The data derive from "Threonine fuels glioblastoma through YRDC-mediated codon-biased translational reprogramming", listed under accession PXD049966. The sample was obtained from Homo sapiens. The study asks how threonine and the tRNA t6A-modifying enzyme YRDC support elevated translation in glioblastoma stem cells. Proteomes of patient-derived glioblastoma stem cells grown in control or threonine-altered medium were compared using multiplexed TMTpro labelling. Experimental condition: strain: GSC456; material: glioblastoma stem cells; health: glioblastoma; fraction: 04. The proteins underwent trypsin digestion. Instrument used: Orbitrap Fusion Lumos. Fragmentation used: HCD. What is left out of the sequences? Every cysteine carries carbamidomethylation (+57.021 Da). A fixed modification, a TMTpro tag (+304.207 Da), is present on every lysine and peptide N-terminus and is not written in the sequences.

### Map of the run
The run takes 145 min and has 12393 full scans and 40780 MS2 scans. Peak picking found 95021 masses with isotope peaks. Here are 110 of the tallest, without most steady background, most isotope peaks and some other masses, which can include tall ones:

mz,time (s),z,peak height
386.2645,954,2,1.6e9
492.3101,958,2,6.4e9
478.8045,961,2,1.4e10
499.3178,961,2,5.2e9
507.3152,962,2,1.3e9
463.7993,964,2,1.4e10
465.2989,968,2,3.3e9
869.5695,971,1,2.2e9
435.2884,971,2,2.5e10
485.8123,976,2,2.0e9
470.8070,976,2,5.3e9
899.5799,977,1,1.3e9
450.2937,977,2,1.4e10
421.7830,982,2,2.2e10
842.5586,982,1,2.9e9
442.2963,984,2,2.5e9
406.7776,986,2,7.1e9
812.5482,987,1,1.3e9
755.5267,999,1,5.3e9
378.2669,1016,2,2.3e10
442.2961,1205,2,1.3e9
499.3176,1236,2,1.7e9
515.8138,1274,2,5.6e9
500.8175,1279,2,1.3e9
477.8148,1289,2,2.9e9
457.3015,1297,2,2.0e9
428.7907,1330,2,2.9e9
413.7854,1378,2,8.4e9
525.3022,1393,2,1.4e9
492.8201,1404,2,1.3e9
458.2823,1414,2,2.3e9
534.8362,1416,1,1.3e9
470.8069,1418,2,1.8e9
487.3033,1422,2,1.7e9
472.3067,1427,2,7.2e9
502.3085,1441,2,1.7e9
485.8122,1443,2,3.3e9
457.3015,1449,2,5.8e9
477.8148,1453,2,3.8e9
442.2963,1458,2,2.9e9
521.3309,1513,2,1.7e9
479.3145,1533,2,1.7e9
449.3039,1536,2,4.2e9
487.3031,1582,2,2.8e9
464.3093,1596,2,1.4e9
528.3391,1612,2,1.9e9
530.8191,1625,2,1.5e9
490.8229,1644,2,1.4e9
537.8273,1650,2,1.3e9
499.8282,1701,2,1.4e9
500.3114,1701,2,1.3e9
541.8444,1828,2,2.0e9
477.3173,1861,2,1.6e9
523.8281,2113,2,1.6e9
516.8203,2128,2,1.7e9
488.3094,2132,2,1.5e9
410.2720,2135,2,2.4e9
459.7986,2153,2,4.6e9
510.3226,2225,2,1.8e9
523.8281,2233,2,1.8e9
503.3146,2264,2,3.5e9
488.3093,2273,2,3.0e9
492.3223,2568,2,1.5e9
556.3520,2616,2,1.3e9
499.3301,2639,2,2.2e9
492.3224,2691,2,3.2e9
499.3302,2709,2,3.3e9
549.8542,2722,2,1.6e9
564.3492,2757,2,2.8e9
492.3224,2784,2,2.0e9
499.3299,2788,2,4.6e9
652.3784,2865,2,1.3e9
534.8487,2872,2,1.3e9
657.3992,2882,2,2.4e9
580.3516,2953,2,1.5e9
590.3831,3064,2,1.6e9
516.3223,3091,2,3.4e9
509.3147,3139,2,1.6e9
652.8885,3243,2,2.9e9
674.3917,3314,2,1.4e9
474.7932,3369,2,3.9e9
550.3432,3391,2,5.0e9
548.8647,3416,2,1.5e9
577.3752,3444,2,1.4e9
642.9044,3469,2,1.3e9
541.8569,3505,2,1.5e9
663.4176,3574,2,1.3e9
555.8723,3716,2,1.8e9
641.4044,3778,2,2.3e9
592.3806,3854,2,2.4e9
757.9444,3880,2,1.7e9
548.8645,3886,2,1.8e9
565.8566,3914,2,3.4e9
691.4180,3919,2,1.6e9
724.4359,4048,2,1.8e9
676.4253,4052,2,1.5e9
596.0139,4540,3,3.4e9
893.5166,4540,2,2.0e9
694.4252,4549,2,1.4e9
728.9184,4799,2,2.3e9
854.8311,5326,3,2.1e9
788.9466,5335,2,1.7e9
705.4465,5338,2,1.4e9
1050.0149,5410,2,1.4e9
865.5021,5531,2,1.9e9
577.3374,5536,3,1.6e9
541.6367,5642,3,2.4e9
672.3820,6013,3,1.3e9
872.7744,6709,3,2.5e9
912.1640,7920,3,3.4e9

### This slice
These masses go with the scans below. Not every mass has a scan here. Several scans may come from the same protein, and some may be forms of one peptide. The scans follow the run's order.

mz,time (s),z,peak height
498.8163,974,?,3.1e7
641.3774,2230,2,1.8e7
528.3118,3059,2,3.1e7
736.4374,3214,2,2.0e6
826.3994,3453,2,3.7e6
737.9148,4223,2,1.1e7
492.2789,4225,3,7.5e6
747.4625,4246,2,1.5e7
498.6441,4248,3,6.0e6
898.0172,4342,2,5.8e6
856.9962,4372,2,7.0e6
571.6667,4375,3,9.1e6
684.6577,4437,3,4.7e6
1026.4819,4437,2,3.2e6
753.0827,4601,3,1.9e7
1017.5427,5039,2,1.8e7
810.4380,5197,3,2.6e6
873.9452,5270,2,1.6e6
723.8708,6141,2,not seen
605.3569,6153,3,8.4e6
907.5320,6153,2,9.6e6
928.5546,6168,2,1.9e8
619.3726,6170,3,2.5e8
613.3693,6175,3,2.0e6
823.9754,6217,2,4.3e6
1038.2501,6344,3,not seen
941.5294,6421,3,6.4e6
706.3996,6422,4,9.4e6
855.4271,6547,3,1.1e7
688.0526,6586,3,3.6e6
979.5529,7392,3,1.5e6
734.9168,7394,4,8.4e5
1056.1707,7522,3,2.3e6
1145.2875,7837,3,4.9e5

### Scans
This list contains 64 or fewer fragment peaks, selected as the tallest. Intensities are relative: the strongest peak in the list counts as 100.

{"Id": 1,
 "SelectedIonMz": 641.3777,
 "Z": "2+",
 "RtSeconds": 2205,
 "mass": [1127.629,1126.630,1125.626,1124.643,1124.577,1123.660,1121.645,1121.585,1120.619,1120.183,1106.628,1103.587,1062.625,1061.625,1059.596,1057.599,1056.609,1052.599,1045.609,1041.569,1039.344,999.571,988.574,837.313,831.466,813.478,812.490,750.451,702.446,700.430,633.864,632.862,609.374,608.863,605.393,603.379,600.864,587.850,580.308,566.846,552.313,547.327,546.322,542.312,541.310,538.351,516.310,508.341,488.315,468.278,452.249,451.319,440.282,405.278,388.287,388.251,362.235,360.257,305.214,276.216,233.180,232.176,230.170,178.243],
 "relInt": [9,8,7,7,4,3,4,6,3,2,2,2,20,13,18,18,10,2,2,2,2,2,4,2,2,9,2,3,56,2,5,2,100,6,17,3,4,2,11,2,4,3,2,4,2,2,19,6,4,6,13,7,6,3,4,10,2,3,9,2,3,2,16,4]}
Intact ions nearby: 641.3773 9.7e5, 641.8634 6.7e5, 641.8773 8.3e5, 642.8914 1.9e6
Marked peaks: y1 (451.319), y4 (702.446), b1 (452.249), b3 (580.308), y6-NH3 (813.478), b3-CH4SO (516.310), a3 (552.313), parent-NH3++ (632.862), cleaved tag (305.214)
Putative peptide: M(+15.99)AGGPPK [leaning]; or M(+15.99)AGPGPK [doubtful]
The order of two neighbouring residues is in doubt.

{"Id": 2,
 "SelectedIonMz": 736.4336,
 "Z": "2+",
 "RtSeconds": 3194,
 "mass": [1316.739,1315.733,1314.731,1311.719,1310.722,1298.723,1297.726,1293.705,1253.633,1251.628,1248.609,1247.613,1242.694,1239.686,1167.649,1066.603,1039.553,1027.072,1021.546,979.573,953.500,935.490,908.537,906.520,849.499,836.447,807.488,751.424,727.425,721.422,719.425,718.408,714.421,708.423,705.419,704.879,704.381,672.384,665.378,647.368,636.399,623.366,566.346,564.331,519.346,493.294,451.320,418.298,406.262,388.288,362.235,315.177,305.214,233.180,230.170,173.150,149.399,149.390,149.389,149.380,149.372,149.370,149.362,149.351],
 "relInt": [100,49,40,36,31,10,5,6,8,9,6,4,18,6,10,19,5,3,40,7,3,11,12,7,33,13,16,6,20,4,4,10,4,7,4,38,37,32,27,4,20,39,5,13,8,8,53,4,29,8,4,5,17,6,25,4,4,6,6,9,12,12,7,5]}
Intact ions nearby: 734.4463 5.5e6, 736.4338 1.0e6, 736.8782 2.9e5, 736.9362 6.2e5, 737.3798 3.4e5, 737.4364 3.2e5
Marked peaks: y1 (451.320), y2 (566.346), y3 (623.366), y5 (807.488), y6 (908.537), y7 (979.573), y8 (1066.603), b1 (406.262), b2 (493.294), b3 (564.331), b4 (665.378), b6 (849.499), b7 (906.520), b8 (1021.546), y4-NH3 (719.425), b4-H2O (647.368), b5-H2O (718.408), parent-H2O++ (727.425), cleaved tag (305.214)
Putative peptide: TSATALGDK [confident]

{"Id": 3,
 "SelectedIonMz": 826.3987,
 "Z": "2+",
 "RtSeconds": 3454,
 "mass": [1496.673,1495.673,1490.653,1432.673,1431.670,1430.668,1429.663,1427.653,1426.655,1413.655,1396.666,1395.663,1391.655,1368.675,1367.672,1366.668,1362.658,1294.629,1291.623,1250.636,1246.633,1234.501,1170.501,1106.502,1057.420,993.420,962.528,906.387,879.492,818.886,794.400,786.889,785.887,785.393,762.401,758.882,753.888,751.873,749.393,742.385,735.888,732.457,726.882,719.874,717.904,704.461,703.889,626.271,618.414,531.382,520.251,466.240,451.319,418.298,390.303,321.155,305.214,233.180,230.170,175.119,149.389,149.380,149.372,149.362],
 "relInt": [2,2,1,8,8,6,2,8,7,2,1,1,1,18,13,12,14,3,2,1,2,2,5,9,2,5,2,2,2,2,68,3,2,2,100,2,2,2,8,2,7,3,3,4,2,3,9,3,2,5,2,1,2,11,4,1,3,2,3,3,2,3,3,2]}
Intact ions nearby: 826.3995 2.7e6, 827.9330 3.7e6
Marked peaks: y1 (175.119), y3 (466.240), y4 (626.271), y9 (1234.501), b1 (418.298), b2 (531.382), b3 (618.414), b4 (732.457), b5 (879.492), y2-NH3 (321.155), y8-CH4SO (1057.420), y9-CH4SO (1170.501), b6-CH4SO (962.528), a1 (390.303), a4 (704.461), parent-CH4SO++ (794.400), cleaved tag (305.214)
Putative peptide: LLSNM(+15.99)M(+15.99)CQYR [fairly confident]

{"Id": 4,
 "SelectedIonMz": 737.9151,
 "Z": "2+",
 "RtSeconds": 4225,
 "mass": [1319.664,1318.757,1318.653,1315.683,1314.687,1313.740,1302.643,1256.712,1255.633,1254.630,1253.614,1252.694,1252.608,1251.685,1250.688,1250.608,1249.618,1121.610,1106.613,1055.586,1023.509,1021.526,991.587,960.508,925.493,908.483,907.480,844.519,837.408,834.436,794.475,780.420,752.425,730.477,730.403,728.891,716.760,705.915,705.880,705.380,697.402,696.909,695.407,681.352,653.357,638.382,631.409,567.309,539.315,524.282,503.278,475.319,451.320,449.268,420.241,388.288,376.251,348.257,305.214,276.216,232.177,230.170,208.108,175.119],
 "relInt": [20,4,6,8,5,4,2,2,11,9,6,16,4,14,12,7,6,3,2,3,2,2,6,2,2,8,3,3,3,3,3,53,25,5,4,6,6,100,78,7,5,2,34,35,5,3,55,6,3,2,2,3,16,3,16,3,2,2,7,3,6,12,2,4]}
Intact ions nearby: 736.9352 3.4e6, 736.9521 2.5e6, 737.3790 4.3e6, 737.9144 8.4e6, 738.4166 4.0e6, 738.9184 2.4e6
Marked peaks: y1 (451.320), y3 (695.407), y4 (794.475), y6 (1055.586), b1 (420.241), b2 (567.309), b3 (681.352), b4 (780.420), y3-CH4SO (631.409), y4-CH4SO (730.477), y5-CH4SO (844.519), y6-CH4SO (991.587), b6-CH4SO (960.508), a2 (539.315), a3 (653.357), a4 (752.425), parent-CH4SO++ (705.915), cleaved tag (305.214)
Putative peptide: DFNVPM(+15.99)K [fairly confident]

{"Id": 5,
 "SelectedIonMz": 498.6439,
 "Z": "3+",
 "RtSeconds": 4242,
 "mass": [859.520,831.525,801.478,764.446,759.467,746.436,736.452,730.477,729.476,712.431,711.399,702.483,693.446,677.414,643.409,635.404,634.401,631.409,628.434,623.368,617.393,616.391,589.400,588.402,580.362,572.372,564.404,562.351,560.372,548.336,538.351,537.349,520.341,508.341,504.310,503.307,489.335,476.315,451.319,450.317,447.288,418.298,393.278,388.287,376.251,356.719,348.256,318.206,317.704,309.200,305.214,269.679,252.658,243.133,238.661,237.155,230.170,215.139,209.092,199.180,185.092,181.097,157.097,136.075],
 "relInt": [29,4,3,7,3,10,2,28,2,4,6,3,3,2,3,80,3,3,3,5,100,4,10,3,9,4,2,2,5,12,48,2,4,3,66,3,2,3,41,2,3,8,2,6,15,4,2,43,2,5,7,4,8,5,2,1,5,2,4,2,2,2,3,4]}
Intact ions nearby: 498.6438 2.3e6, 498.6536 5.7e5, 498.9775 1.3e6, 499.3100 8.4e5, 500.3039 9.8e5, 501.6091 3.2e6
Marked peaks: y1 (451.319), y2 (538.351), y2++ (269.679), y3 (635.404), y3++ (318.206), y4 (764.446), b1 (376.251), b2 (504.310), b3 (617.393), b4 (730.477), b5 (859.520), y2-H2O (520.341), y3-H2O++ (309.200), y4-H2O (746.436), a1 (348.256), a2 (476.315), a3 (589.400), a4 (702.483), a5 (831.525), internal-PS-CO (157.097), internal-PS (185.092), internal-LE-CO (215.139), internal-LE (243.133), cleaved tag (305.214)
Putative peptide: AQLLEPSK [confident]

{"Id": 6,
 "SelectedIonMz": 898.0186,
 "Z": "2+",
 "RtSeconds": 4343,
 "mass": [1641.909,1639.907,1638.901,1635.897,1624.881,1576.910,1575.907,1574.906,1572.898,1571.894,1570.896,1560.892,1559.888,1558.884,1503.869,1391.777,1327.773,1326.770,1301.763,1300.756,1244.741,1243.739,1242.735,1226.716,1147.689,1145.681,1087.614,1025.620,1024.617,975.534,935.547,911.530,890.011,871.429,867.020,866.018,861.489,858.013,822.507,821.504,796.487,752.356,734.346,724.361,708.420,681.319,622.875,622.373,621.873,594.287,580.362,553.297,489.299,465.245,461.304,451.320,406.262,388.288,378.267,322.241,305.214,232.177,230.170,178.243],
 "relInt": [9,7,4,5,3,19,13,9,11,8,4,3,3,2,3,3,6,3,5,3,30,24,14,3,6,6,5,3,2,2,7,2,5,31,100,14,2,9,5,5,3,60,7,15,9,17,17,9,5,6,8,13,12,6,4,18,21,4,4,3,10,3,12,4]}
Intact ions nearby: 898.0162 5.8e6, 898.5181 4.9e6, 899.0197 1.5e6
Marked peaks: y1 (451.320), y2 (580.362), y3 (708.420), y4 (821.504), y5 (935.547), y7 (1145.681), y8 (1242.735), y8++ (621.873), b1 (406.262), b2 (553.297), b7 (1087.614), b2-CH4SO (489.299), b5-CH4SO (796.487), a1 (378.267), parent-CH4SO++ (866.018), cleaved tag (305.214)
Putative peptide: TM(+15.99)PPINLQEK [confident]

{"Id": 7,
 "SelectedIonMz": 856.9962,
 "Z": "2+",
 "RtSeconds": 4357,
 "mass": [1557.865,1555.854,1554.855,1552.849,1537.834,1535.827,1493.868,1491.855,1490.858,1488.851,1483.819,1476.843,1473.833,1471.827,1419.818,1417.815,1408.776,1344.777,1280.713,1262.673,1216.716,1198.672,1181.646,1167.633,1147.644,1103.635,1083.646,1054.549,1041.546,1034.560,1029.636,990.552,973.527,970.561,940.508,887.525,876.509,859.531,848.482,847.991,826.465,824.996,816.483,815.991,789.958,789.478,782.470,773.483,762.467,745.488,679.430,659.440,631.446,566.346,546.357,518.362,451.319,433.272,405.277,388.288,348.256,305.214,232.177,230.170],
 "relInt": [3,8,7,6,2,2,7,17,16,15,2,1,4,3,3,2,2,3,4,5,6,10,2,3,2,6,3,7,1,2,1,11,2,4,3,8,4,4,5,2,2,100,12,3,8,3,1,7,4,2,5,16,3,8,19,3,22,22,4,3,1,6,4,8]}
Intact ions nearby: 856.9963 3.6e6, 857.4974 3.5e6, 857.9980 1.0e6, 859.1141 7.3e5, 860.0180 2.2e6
Marked peaks: y1 (451.319), y2 (566.346), y3 (679.430), y4 (826.465), y5 (940.508), y6 (1054.549), y7 (1167.633), y8 (1280.713), b1 (433.272), b2 (546.357), b3 (659.440), b4 (773.483), b5 (887.525), b6 (1034.560), b7 (1147.644), b8 (1262.673), y4-CH4SO (762.467), y5-CH4SO (876.509), y6-CH4SO (990.552), y7-CH4SO (1103.635), y8-CH4SO (1216.716), b6-CH4SO (970.561), b7-CH4SO (1083.646), b8-CH4SO (1198.672), a1 (405.277), a2 (518.362), a3 (631.446), a4 (745.488), a5 (859.531), parent-CH4SO++ (824.996), parent-H2O++ (847.991), parent-NH3++ (848.482), cleaved tag (305.214)
Putative peptide: QLINNM(+15.99)LDK [confident]

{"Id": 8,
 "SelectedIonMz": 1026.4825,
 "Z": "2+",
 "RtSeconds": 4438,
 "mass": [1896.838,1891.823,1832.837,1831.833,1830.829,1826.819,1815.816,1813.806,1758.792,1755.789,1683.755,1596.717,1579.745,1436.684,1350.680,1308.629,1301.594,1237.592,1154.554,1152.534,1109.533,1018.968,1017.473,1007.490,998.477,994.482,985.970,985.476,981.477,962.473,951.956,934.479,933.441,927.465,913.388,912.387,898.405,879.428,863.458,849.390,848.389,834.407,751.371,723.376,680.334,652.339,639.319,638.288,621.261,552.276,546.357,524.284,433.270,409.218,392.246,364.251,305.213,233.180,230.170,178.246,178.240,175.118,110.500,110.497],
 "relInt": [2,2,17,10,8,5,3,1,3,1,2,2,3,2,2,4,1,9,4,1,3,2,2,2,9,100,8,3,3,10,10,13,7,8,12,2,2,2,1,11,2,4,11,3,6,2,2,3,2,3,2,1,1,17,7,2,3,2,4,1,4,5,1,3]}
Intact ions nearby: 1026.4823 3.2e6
Marked peaks: y1 (175.118), y3 (409.218), y5 (638.288), y7 (879.428), y8 (1007.490), y9 (1154.554), b1 (392.246), b2 (552.276), b3 (680.334), b4 (751.371), b5 (898.405), b8 (1301.594), y5-NH3 (621.261), y10-CH4SO (1237.592), y11-CH4SO (1308.629), y12-CH4SO (1436.684), y13-CH4SO (1596.717), b5-CH4SO (834.407), b6-CH4SO (981.477), b7-CH4SO (1109.533), b9-CH4SO (1350.680), b11-CH4SO (1579.745), a1 (364.251), a2 (524.284), a3 (652.339), a4 (723.376), parent-CH4SO++ (994.482), parent-H2O++ (1017.473), cleaved tag (305.213)
Putative peptide: SCQAM(+15.99)FQQINDSFR [confident]

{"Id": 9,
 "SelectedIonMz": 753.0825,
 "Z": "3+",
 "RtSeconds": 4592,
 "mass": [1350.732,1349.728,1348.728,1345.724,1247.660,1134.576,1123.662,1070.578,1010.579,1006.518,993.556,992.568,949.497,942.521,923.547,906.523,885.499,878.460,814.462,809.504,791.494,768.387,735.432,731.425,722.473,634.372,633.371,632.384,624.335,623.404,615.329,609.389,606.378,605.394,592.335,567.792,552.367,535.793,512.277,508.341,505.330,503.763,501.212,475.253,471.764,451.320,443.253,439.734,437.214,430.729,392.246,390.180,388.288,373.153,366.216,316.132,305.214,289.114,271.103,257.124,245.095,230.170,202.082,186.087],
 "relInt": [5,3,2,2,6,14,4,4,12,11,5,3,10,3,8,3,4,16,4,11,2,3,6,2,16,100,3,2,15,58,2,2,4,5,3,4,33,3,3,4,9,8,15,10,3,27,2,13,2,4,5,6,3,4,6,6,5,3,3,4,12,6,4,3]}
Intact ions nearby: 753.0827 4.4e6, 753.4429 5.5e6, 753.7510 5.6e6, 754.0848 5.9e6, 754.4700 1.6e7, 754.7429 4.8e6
Marked peaks: y1 (451.320), y2 (552.367), y3 (623.404), y4 (722.473), y5 (809.504), y6 (923.547), y7 (1010.579), y8 (1123.662), b1 (392.246), b2 (505.330), b3 (634.372), b4 (731.425), b5 (878.460), b6 (949.497), b7 (1006.518), b8 (1134.576), b9 (1247.660), y3-H2O (605.394), y5-H2O (791.494), y6-NH3 (906.523), y7-H2O (992.568), y7-NH3 (993.556), b5-CH4SO (814.462), b6-CH4SO (885.499), b7-CH4SO (942.521), b8-CH4SO (1070.578), a3 (606.378), internal-GQ (186.087), internal-SN (202.082), internal-PM(+15.99) (245.095), internal-AGQ (257.124), internal-SNS-H2O (271.103), internal-SNS (289.114), internal-PM(+15.99)A (316.132), internal-PM(+15.99)AG (373.153), internal-PM(+15.99)AGQ (501.212), cleaved tag (305.214)
Putative peptide: SLEPM(+15.99)AGQLSNSVATK [confident]

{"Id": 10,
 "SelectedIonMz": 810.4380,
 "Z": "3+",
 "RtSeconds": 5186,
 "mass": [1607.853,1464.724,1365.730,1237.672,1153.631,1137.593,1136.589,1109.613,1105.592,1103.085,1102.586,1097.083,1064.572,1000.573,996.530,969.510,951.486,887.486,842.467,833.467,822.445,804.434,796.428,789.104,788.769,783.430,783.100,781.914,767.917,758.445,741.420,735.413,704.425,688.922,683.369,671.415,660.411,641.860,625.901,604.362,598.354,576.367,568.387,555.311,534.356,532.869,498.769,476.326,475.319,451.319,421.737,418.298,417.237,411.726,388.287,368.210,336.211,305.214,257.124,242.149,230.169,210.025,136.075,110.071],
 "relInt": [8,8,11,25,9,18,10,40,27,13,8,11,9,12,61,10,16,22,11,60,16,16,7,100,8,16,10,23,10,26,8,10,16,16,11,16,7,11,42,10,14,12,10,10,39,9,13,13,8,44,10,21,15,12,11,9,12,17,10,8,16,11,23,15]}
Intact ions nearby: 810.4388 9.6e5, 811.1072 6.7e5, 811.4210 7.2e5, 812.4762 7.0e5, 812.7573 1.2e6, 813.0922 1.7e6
Marked peaks: y1 (451.319), y2 (598.354), y3 (735.413), y3++ (368.210), y4 (822.445), y4++ (411.726), y5 (951.486), y6 (1064.572), b1 (418.298), b2 (475.319), b3 (576.367), b4 (704.425), b5 (833.467), b6 (996.530), b7 (1109.613), b8 (1237.672), b9 (1365.730), b11 (1607.853), y2-CH4SO (534.356), y3-CH4SO (671.415), y3-CH4SO++ (336.211), y4-CH4SO (758.445), y5-CH4SO (887.486), y6-CH4SO (1000.573), parent-CH4SO+++ (789.104), parent-H2O+++ (804.434), imm H (110.071), imm Y (136.075), cleaved tag (305.214)
Putative peptide: LGTQEYLQQLESHM(+15.99)K [confident]

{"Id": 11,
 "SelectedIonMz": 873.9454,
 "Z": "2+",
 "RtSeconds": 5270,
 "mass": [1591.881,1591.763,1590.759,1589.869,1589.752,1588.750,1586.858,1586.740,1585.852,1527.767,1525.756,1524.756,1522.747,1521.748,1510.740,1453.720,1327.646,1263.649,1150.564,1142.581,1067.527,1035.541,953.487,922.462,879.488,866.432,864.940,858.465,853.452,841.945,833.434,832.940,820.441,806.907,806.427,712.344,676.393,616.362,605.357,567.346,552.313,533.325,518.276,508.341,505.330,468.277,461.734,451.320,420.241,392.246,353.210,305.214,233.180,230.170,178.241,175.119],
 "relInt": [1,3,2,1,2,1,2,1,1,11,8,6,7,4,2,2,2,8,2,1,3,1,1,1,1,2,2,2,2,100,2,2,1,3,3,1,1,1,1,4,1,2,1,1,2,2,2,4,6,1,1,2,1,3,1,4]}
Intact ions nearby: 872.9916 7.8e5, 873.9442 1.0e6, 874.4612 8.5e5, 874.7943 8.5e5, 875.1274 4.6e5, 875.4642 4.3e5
Marked peaks: y1 (175.119), y4 (552.313), y5 (712.344), y7 (953.487), y8 (1067.527), y10 (1327.646), b1 (420.241), b2 (533.325), b5 (922.462), b6 (1035.541), y9-CH4SO (1150.564), y10-CH4SO (1263.649), b3-CH4SO (616.362), b5-CH4SO (858.465), a1 (392.246), a2 (505.330), parent-CH4SO++ (841.945), parent-H2O++ (864.940), cleaved tag (305.214)
Putative peptide: DLM(+15.99)NQLCTYIR [fairly confident]

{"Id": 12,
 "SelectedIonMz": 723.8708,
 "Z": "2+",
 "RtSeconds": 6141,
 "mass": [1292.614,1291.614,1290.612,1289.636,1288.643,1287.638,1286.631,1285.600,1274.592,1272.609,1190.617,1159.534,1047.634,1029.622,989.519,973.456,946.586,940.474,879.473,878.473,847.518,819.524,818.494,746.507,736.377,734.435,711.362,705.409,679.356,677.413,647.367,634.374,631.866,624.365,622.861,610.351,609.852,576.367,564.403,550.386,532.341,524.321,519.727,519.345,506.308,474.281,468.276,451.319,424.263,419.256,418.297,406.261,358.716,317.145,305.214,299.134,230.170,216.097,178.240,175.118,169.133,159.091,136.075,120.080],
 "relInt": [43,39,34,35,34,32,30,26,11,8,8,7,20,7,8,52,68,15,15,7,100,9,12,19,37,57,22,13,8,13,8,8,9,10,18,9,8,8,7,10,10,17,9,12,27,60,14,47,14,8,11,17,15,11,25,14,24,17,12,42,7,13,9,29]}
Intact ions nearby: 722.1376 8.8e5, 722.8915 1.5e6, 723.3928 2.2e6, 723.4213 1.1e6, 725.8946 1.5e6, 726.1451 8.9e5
Marked peaks: y1 (175.118), y3 (474.281), y5 (736.377), b1 (468.276), b3 (711.362), b5 (973.456), b6 (1159.534), b7 (1272.609), imm F (120.080), imm Y (136.075), imm W (159.091), cleaved tag (305.214)
Putative peptide: YQDFDWLR [fairly confident]

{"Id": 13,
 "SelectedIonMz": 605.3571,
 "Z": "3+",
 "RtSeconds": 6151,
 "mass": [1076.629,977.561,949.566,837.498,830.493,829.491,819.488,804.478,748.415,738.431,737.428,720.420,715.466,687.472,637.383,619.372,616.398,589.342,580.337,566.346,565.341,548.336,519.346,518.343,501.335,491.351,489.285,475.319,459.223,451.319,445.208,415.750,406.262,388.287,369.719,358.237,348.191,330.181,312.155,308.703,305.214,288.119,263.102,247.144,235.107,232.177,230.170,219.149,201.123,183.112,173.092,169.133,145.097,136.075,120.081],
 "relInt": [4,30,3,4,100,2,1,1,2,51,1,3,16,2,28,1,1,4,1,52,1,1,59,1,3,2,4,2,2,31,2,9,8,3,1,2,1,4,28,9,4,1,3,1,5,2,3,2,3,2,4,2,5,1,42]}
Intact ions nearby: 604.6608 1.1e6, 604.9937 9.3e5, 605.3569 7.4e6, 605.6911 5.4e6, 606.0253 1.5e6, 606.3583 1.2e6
Marked peaks: y1 (451.319), y2 (566.346), y3 (637.383), y4 (738.431), y4++ (369.719), y5 (837.498), b1 (406.262), b2 (519.346), b3 (616.398), b4 (715.466), b5 (830.493), b6 (977.561), b7 (1076.629), y2-H2O (548.336), y3-H2O (619.372), y4-H2O (720.420), y5-H2O (819.488), b2-H2O (501.335), a2 (491.351), a4 (687.472), a6 (949.566), internal-TA-CO (145.097), internal-TA (173.092), internal-VT-H2O (183.112), internal-VT (201.123), internal-FV-CO (219.149), internal-DF-CO (235.107), internal-FV (247.144), internal-DF (263.102), internal-TAD (288.119), internal-PVD (312.155), internal-FVT-H2O (330.181), internal-FVT (348.191), internal-PVDF (459.223), imm F (120.081), cleaved tag (305.214)
Putative peptide: TLPVDFVTADK [confident]

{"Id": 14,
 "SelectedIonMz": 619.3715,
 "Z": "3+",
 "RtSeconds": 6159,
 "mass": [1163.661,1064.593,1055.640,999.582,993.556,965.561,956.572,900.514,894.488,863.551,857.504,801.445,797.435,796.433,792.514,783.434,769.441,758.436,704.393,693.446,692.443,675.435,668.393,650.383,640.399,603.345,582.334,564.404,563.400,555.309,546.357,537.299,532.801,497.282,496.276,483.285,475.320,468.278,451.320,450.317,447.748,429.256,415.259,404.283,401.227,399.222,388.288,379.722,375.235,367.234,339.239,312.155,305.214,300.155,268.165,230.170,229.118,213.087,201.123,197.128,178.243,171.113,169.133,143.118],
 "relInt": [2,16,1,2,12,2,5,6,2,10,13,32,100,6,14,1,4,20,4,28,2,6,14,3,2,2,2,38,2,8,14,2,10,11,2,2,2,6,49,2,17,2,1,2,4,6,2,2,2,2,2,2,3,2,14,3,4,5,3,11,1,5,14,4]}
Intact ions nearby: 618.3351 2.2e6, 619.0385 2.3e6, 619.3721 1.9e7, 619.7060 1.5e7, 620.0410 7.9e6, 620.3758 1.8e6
Marked peaks: y1 (451.320), y2 (564.404), y3 (693.446), y4 (792.514), y5 (863.551), b1 (468.278), b2 (555.309), b3 (668.393), b4 (797.435), b5 (894.488), b6 (993.556), b7 (1064.593), b8 (1163.661), y3-H2O (675.435), b2-H2O (537.299), b3-H2O (650.383), a3 (640.399), a4 (769.441), a6 (965.561), internal-VA-CO (143.118), internal-PV-CO (169.133), internal-VA (171.113), internal-PV (197.128), internal-SL (201.123), internal-VE (229.118), internal-PVA (268.165), internal-AVE (300.155), internal-PVAV (367.234), internal-VAVE (399.222), internal-PVAVE (496.276), cleaved tag (305.214)
Putative peptide: YSLEPVAVELK [confident]

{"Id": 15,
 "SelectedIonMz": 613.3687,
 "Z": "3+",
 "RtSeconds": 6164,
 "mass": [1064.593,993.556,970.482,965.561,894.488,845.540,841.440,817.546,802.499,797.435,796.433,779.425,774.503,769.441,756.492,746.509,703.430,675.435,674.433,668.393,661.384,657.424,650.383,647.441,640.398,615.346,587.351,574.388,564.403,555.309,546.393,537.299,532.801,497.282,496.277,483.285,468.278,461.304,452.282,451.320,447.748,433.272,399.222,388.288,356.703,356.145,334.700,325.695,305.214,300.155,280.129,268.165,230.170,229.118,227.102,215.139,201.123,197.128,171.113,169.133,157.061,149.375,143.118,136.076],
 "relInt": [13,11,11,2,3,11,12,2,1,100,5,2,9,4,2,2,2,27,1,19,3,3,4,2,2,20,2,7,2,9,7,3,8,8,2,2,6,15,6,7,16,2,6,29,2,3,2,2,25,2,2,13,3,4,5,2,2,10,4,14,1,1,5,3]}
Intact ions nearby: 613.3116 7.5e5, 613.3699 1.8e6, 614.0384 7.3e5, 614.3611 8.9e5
Against scan 14, the neutral mass is about 18.01 Da lighter. Recurring here: that scan's b2, b3, b4, b5, b6, b7, y1 and y2. Moved by the same mass: that scan's y3 to 675.435, y4 to 774.503, y5 to 845.540.
Marked peaks: y1 (451.320), y2 (564.403), y3 (675.435), y4 (774.503), y5 (845.540), b1 (468.278), b2 (555.309), b3 (668.393), b4 (797.435), b5 (894.488), b6 (993.556), b7 (1064.593), y2-H2O (546.393), y3-H2O (657.424), y4-H2O (756.492), b2-H2O (537.299), b3-H2O (650.383), b4-H2O (779.425), a3 (640.398), a4 (769.441), a6 (965.561), internal-VA-CO (143.118), internal-PV-CO (169.133), internal-VA (171.113), internal-PV (197.128), internal-SL (201.123), internal-EP (227.102), internal-PVA (268.165), imm Y (136.076), cleaved tag (305.214)
Putative peptide: YSLEPVAVE(-18.01)LK [fairly confident]

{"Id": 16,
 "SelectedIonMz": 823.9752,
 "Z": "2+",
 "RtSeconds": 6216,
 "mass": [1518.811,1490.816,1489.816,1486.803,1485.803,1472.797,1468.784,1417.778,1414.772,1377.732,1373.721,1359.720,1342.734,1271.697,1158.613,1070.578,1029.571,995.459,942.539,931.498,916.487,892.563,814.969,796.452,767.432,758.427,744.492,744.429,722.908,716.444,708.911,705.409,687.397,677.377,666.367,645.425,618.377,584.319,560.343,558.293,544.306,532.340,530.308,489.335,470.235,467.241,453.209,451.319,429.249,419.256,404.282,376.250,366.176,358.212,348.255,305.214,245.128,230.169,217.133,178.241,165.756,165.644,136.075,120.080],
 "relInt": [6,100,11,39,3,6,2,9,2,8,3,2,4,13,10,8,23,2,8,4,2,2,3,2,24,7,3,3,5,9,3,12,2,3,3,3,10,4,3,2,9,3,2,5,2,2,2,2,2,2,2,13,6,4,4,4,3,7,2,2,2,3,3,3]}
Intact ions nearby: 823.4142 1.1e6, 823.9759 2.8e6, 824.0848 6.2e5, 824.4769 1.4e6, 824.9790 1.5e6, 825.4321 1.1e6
Marked peaks: y5 (560.343), y6 (716.444), y8 (942.539), y9 (1029.571), y10 (1158.613), y11 (1271.697), b1 (376.250), b2 (489.335), b3 (618.377), b4 (705.409), b6 (931.498), b7++ (544.306), b9++ (666.367), b10++ (722.908), b11++ (758.427), b4-H2O (687.397), b7-NH3 (1070.578), b8-NH3++ (584.319), a1 (348.255), parent-H2O++ (814.969), internal-PFL (358.212), internal-PFLA (429.249), internal-SPER (470.235), imm F (120.080), cleaved tag (305.214)
Putative peptide: ALESPERPFLAI [confident]

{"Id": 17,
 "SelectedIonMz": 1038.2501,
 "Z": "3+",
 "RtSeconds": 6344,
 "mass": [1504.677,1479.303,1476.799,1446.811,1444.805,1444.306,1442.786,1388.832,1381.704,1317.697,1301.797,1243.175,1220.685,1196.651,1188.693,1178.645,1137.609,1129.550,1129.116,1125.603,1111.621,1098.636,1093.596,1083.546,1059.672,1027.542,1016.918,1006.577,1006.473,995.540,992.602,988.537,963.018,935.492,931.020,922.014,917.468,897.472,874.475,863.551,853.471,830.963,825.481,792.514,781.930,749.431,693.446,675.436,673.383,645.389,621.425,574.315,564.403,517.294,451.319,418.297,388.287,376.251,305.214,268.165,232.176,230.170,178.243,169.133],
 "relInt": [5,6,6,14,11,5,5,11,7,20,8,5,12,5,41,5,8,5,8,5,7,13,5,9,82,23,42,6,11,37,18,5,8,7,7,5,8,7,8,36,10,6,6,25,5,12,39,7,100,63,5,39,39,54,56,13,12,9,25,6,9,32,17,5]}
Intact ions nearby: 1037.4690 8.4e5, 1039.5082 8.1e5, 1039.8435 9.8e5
Relative to scan 14, the neutral mass is about 1256.64 Da heavier. The peaks in common include scan 14's y1, y2, y3, y4 and y5.
Marked peaks: y1 (451.319), y2 (564.403), y3 (693.446), y4 (792.514), y5 (863.551), y7 (1059.672), y9 (1301.797), y10 (1388.832), y12++ (992.602), y14++ (1098.636), y16++ (1220.685), b2 (517.294), b3 (574.315), b4 (673.383), b6 (917.468), b8 (1129.550), b12++ (963.018), b13++ (1027.542), b15++ (1125.603), y3-H2O (675.436), y16-CH4SO++ (1188.693), b6-CH4SO (853.471), b11-H2O++ (897.472), a4 (645.389), parent-CH4SO+++ (1016.918), internal-PVA (268.165), cleaved tag (305.214)
Putative peptide: PDGVPM(+15.99)PDKYSLEPVAVELK [confident]

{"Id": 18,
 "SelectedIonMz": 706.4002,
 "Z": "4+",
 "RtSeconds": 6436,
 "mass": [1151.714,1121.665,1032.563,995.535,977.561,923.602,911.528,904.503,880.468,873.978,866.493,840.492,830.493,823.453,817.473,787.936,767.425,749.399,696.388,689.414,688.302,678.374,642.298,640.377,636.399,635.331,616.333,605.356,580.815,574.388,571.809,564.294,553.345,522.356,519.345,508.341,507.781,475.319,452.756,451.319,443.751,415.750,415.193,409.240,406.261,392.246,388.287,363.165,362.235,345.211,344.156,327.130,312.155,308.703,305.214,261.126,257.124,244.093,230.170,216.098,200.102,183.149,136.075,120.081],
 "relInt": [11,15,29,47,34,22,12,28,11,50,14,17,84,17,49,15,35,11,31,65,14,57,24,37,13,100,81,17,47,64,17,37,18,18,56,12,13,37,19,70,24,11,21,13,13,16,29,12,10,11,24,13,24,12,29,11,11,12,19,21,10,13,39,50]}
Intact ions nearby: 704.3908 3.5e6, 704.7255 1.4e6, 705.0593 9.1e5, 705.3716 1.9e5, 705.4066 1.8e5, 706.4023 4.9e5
Relative to scan 13, this peptide measures about 1008.52 Da heavier. Recurring here: that scan's b1, b2, b5, b6 and y1. Moved by the same mass, divided by the ion's charge: that scan's y4++ to 873.978 (y10++ here).
Marked peaks: y1 (451.319), y2 (522.356), y3 (636.399), y5 (880.468), y8++ (787.936), y9++ (823.453), y10++ (873.978), b1 (406.261), b2 (519.345), b5 (830.493), b6 (977.561), internal-PVD (312.155), imm F (120.081), cleaved tag (305.214)
Putative peptide: TLPVDFVTADKFDENAK [confident]

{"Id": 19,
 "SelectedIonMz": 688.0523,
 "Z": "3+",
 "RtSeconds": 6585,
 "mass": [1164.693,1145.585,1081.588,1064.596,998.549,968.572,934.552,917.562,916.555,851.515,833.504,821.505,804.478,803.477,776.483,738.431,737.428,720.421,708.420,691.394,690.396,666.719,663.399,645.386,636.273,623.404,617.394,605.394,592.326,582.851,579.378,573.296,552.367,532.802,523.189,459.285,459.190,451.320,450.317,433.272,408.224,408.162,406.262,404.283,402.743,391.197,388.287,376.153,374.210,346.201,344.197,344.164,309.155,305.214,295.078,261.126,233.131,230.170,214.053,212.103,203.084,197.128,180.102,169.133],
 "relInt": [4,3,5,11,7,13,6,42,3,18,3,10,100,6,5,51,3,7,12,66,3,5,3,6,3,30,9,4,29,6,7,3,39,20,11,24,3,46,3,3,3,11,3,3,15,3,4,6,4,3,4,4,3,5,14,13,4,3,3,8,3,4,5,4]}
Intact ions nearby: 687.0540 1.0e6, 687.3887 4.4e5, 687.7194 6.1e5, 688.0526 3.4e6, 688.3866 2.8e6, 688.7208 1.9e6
Marked peaks: y1 (451.320), y2 (552.367), y3 (623.404), y4 (738.431), y5 (851.515), y6 (998.549), y7 (1145.585), y7++ (573.296), b1 (406.262), b3 (592.326), b4 (691.394), b5 (804.478), b6 (917.562), b7 (1064.596), y3-H2O (605.394), y4-H2O (720.421), y5-H2O (833.504), y6-CH4SO (934.552), y7-CH4SO (1081.588), b2-H2O (459.285), a4 (663.399), a5 (776.483), parent-CH4SO+++ (666.719), internal-IM(+15.99)-CO (233.131), internal-IM(+15.99) (261.126), internal-M(+15.99)M(+15.99) (295.078), internal-IIM(+15.99) (374.210), internal-M(+15.99)LD (376.153), internal-IM(+15.99)M(+15.99) (408.162), internal-M(+15.99)M(+15.99)LD (523.189), cleaved tag (305.214)
Putative peptide: TADVIIM(+15.99)M(+15.99)LDATK [confident]

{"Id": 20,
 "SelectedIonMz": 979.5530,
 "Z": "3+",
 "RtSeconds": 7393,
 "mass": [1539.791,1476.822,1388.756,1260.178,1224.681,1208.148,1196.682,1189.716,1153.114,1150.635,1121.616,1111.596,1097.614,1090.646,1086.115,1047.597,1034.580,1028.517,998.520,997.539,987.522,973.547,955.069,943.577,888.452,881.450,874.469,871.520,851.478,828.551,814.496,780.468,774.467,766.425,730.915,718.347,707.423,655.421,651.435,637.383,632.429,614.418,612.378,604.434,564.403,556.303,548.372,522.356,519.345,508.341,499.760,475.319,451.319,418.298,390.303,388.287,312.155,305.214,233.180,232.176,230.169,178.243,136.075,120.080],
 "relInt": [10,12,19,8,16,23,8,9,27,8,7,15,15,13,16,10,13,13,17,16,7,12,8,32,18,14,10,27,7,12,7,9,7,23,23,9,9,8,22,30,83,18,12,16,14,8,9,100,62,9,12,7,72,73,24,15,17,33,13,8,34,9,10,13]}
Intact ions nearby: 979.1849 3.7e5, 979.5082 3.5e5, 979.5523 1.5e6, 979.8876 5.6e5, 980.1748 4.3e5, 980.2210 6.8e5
Marked peaks: y1 (451.319), y2 (522.356), y3 (637.383), y4 (766.425), y5 (881.450), y6 (1028.517), y7++ (730.915), y10++ (874.469), y12++ (997.539), y15++ (1153.114), y17++ (1260.178), b1 (418.298), b2 (519.345), b3 (632.429), b5 (828.551), b6 (943.577), b7 (1090.646), b8 (1189.716), b11 (1476.822), b12++ (955.069), b14++ (1086.115), b15++ (1150.635), b16++ (1208.148), b3-H2O (614.418), a1 (390.303), a3 (604.434), parent-H2O+++ (973.547), internal-PVD (312.155), imm F (120.080), cleaved tag (305.214)
Putative peptide: ITLPVDFVTADKFDEN(+0.98)AK [confident]

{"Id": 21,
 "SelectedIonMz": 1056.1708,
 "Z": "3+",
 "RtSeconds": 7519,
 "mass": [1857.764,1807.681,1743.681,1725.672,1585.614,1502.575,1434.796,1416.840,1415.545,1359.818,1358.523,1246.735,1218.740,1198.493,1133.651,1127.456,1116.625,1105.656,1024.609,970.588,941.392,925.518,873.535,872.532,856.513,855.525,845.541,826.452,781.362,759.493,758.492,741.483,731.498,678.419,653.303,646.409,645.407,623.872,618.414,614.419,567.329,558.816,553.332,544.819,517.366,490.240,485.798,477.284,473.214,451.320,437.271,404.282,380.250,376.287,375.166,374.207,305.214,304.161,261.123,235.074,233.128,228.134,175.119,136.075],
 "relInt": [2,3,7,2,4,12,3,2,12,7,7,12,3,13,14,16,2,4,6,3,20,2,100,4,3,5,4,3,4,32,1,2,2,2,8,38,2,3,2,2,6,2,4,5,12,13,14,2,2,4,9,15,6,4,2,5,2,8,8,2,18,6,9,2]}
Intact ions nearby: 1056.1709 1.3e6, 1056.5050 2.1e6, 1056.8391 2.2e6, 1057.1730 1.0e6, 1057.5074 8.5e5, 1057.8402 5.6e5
Marked peaks: y1 (175.119), y2 (304.161), y3 (490.240), y4 (653.303), y5 (781.362), y6 (941.392), y8 (1127.456), y9 (1198.493), y10 (1358.523), y11 (1415.545), y12 (1502.575), y15 (1807.681), b1 (404.282), b2 (517.366), b3 (646.409), b4 (759.493), b5 (873.535), b6 (970.588), b7 (1133.651), b8 (1246.735), b9 (1359.818), b10 (1416.840), y3-NH3 (473.214), y13-CH4SO (1585.614), y15-CH4SO (1743.681), b4-H2O (741.483), b5-H2O (855.525), b5-NH3 (856.513), b7-NH3 (1116.625), a1 (376.287), a3 (618.414), a4 (731.498), a5 (845.541), a7 (1105.656), a8 (1218.740), internal-IN (228.134), internal-PY-CO (233.128), internal-M(+15.99)S (235.074), internal-PY (261.123), internal-PYL (374.207), internal-NPY (375.166), imm Y (136.075), cleaved tag (305.214)
Putative peptide: VIEINPYLLGTM(+15.99)SGCAADCQYWER [confident]

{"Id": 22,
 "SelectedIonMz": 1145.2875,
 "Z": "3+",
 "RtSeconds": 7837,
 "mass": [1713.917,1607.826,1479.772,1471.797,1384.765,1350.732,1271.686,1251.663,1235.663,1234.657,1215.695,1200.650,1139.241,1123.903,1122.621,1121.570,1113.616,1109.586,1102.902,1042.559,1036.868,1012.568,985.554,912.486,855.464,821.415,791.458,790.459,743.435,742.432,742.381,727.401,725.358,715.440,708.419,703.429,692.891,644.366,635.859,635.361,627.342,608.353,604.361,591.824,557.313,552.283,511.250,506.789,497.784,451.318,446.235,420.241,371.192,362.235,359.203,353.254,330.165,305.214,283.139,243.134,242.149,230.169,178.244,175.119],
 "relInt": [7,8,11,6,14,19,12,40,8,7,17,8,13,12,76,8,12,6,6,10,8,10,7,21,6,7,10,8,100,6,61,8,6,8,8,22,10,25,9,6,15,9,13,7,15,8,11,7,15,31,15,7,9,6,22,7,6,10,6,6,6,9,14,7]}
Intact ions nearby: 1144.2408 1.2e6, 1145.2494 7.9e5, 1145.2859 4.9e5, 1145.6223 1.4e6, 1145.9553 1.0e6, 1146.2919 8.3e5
Marked peaks: y1 (175.119), y3 (359.203), y4 (446.235), y7 (742.381), y8 (855.464), y9 (912.486), y11 (1122.621), y12 (1251.663), y13 (1350.732), y14 (1479.772), y15 (1607.826), b1 (362.235), b4 (644.366), b5 (743.435), b8 (1012.568), b9 (1113.616), b10 (1200.650), b11 (1271.686), b12 (1384.765), b13 (1471.797), b15 (1713.917), y7-NH3 (725.358), b4-NH3 (627.342), a5 (715.440), internal-LQ (242.149), internal-LE (243.134), internal-PGQ (283.139), internal-SLE (330.165), internal-ELQ (371.192), cleaved tag (305.214)
Putative peptide: GPGQVPTATSALSLELQEVEPLGLPQASPSR [confident]

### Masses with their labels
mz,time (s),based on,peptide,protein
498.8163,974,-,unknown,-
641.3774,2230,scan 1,M(+15.99)AGGPPK (uncertain),"SNX30, if the peptide is right"
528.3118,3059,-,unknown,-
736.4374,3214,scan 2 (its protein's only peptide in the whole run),TSATALGDK,ELOA (rests on one peptide)
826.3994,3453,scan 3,LLSNM(+15.99)M(+15.99)CQYR,PSMB8
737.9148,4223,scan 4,DFNVPM(+15.99)K,PGK1 (or a close relative)
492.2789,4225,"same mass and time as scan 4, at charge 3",DFNVPM(+15.99)K,PGK1 (or a close relative)
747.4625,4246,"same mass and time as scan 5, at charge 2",AQLLEPSK,DRG2
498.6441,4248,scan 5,AQLLEPSK,DRG2
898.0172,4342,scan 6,TM(+15.99)PPINLQEK,EDC4
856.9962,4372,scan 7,QLINNM(+15.99)LDK,PGK1
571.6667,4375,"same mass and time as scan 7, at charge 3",QLINNM(+15.99)LDK,PGK1
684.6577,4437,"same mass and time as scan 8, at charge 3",SCQAM(+15.99)FQQINDSFR,EDC4
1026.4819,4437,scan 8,SCQAM(+15.99)FQQINDSFR,EDC4
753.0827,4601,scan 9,SLEPM(+15.99)AGQLSNSVATK,EDC4
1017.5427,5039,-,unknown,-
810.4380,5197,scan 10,LGTQEYLQQLESHM(+15.99)K,EDC4
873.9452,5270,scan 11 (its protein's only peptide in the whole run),DLM(+15.99)NQLCTYIR,METTL16 (rests on one peptide)
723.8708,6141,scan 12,YQDFDWLR,SNX30
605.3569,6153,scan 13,TLPVDFVTADK,PGK1
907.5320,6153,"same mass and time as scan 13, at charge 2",TLPVDFVTADK,PGK1
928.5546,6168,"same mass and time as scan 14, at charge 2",YSLEPVAVELK,PGK1
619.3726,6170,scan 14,YSLEPVAVELK,PGK1
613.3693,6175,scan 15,YSLEPVAVE(-18.01)LK,PGK1
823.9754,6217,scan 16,ALESPERPFLAI,PGK1
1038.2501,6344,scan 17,PDGVPM(+15.99)PDKYSLEPVAVELK,PGK1
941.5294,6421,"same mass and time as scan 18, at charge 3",TLPVDFVTADKFDENAK,PGK1
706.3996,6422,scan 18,TLPVDFVTADKFDENAK,PGK1
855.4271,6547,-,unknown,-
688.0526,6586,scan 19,TADVIIM(+15.99)M(+15.99)LDATK,DRG2
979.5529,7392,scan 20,ITLPVDFVTADKFDEN(+0.98)AK,PGK1
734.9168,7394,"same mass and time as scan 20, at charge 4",ITLPVDFVTADKFDEN(+0.98)AK,PGK1
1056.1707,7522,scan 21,VIEINPYLLGTM(+15.99)SGCAADCQYWER,PSMB8
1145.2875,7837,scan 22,GPGQVPTATSALSLELQEVEPLGLPQASPSR,EDC4

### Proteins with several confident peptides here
- Scans 3 and 21: 2 peptides of Proteasome subunit beta type-8 (PSMB8, P28062). These scans cover residues 106-129 and 154-163 of its 276 residues.
- Scans 4, 7, 13, 14, 15, 16, 17, 18 and 20: 8 peptides of Phosphoglycerate kinase 1 (PGK1, P00558). These scans cover residues 24-30, 67-86, 200-211, 222-230 and 280-297 of its 417 residues. 1 of the peptides could also come from a close relative.
- Scans 5 and 19: 2 peptides of Developmentally-regulated GTP-binding protein 2 (DRG2, P55039). These scans cover residues 39-46 and 139-151 of its 364 residues.
- Scans 6, 8, 9, 10 and 22: 5 peptides of Enhancer of mRNA-decapping protein 4 (EDC4, Q6P2E9). These scans cover residues 68-77, 696-726, 1058-1073 and 1129-1157 of its 1401 residues.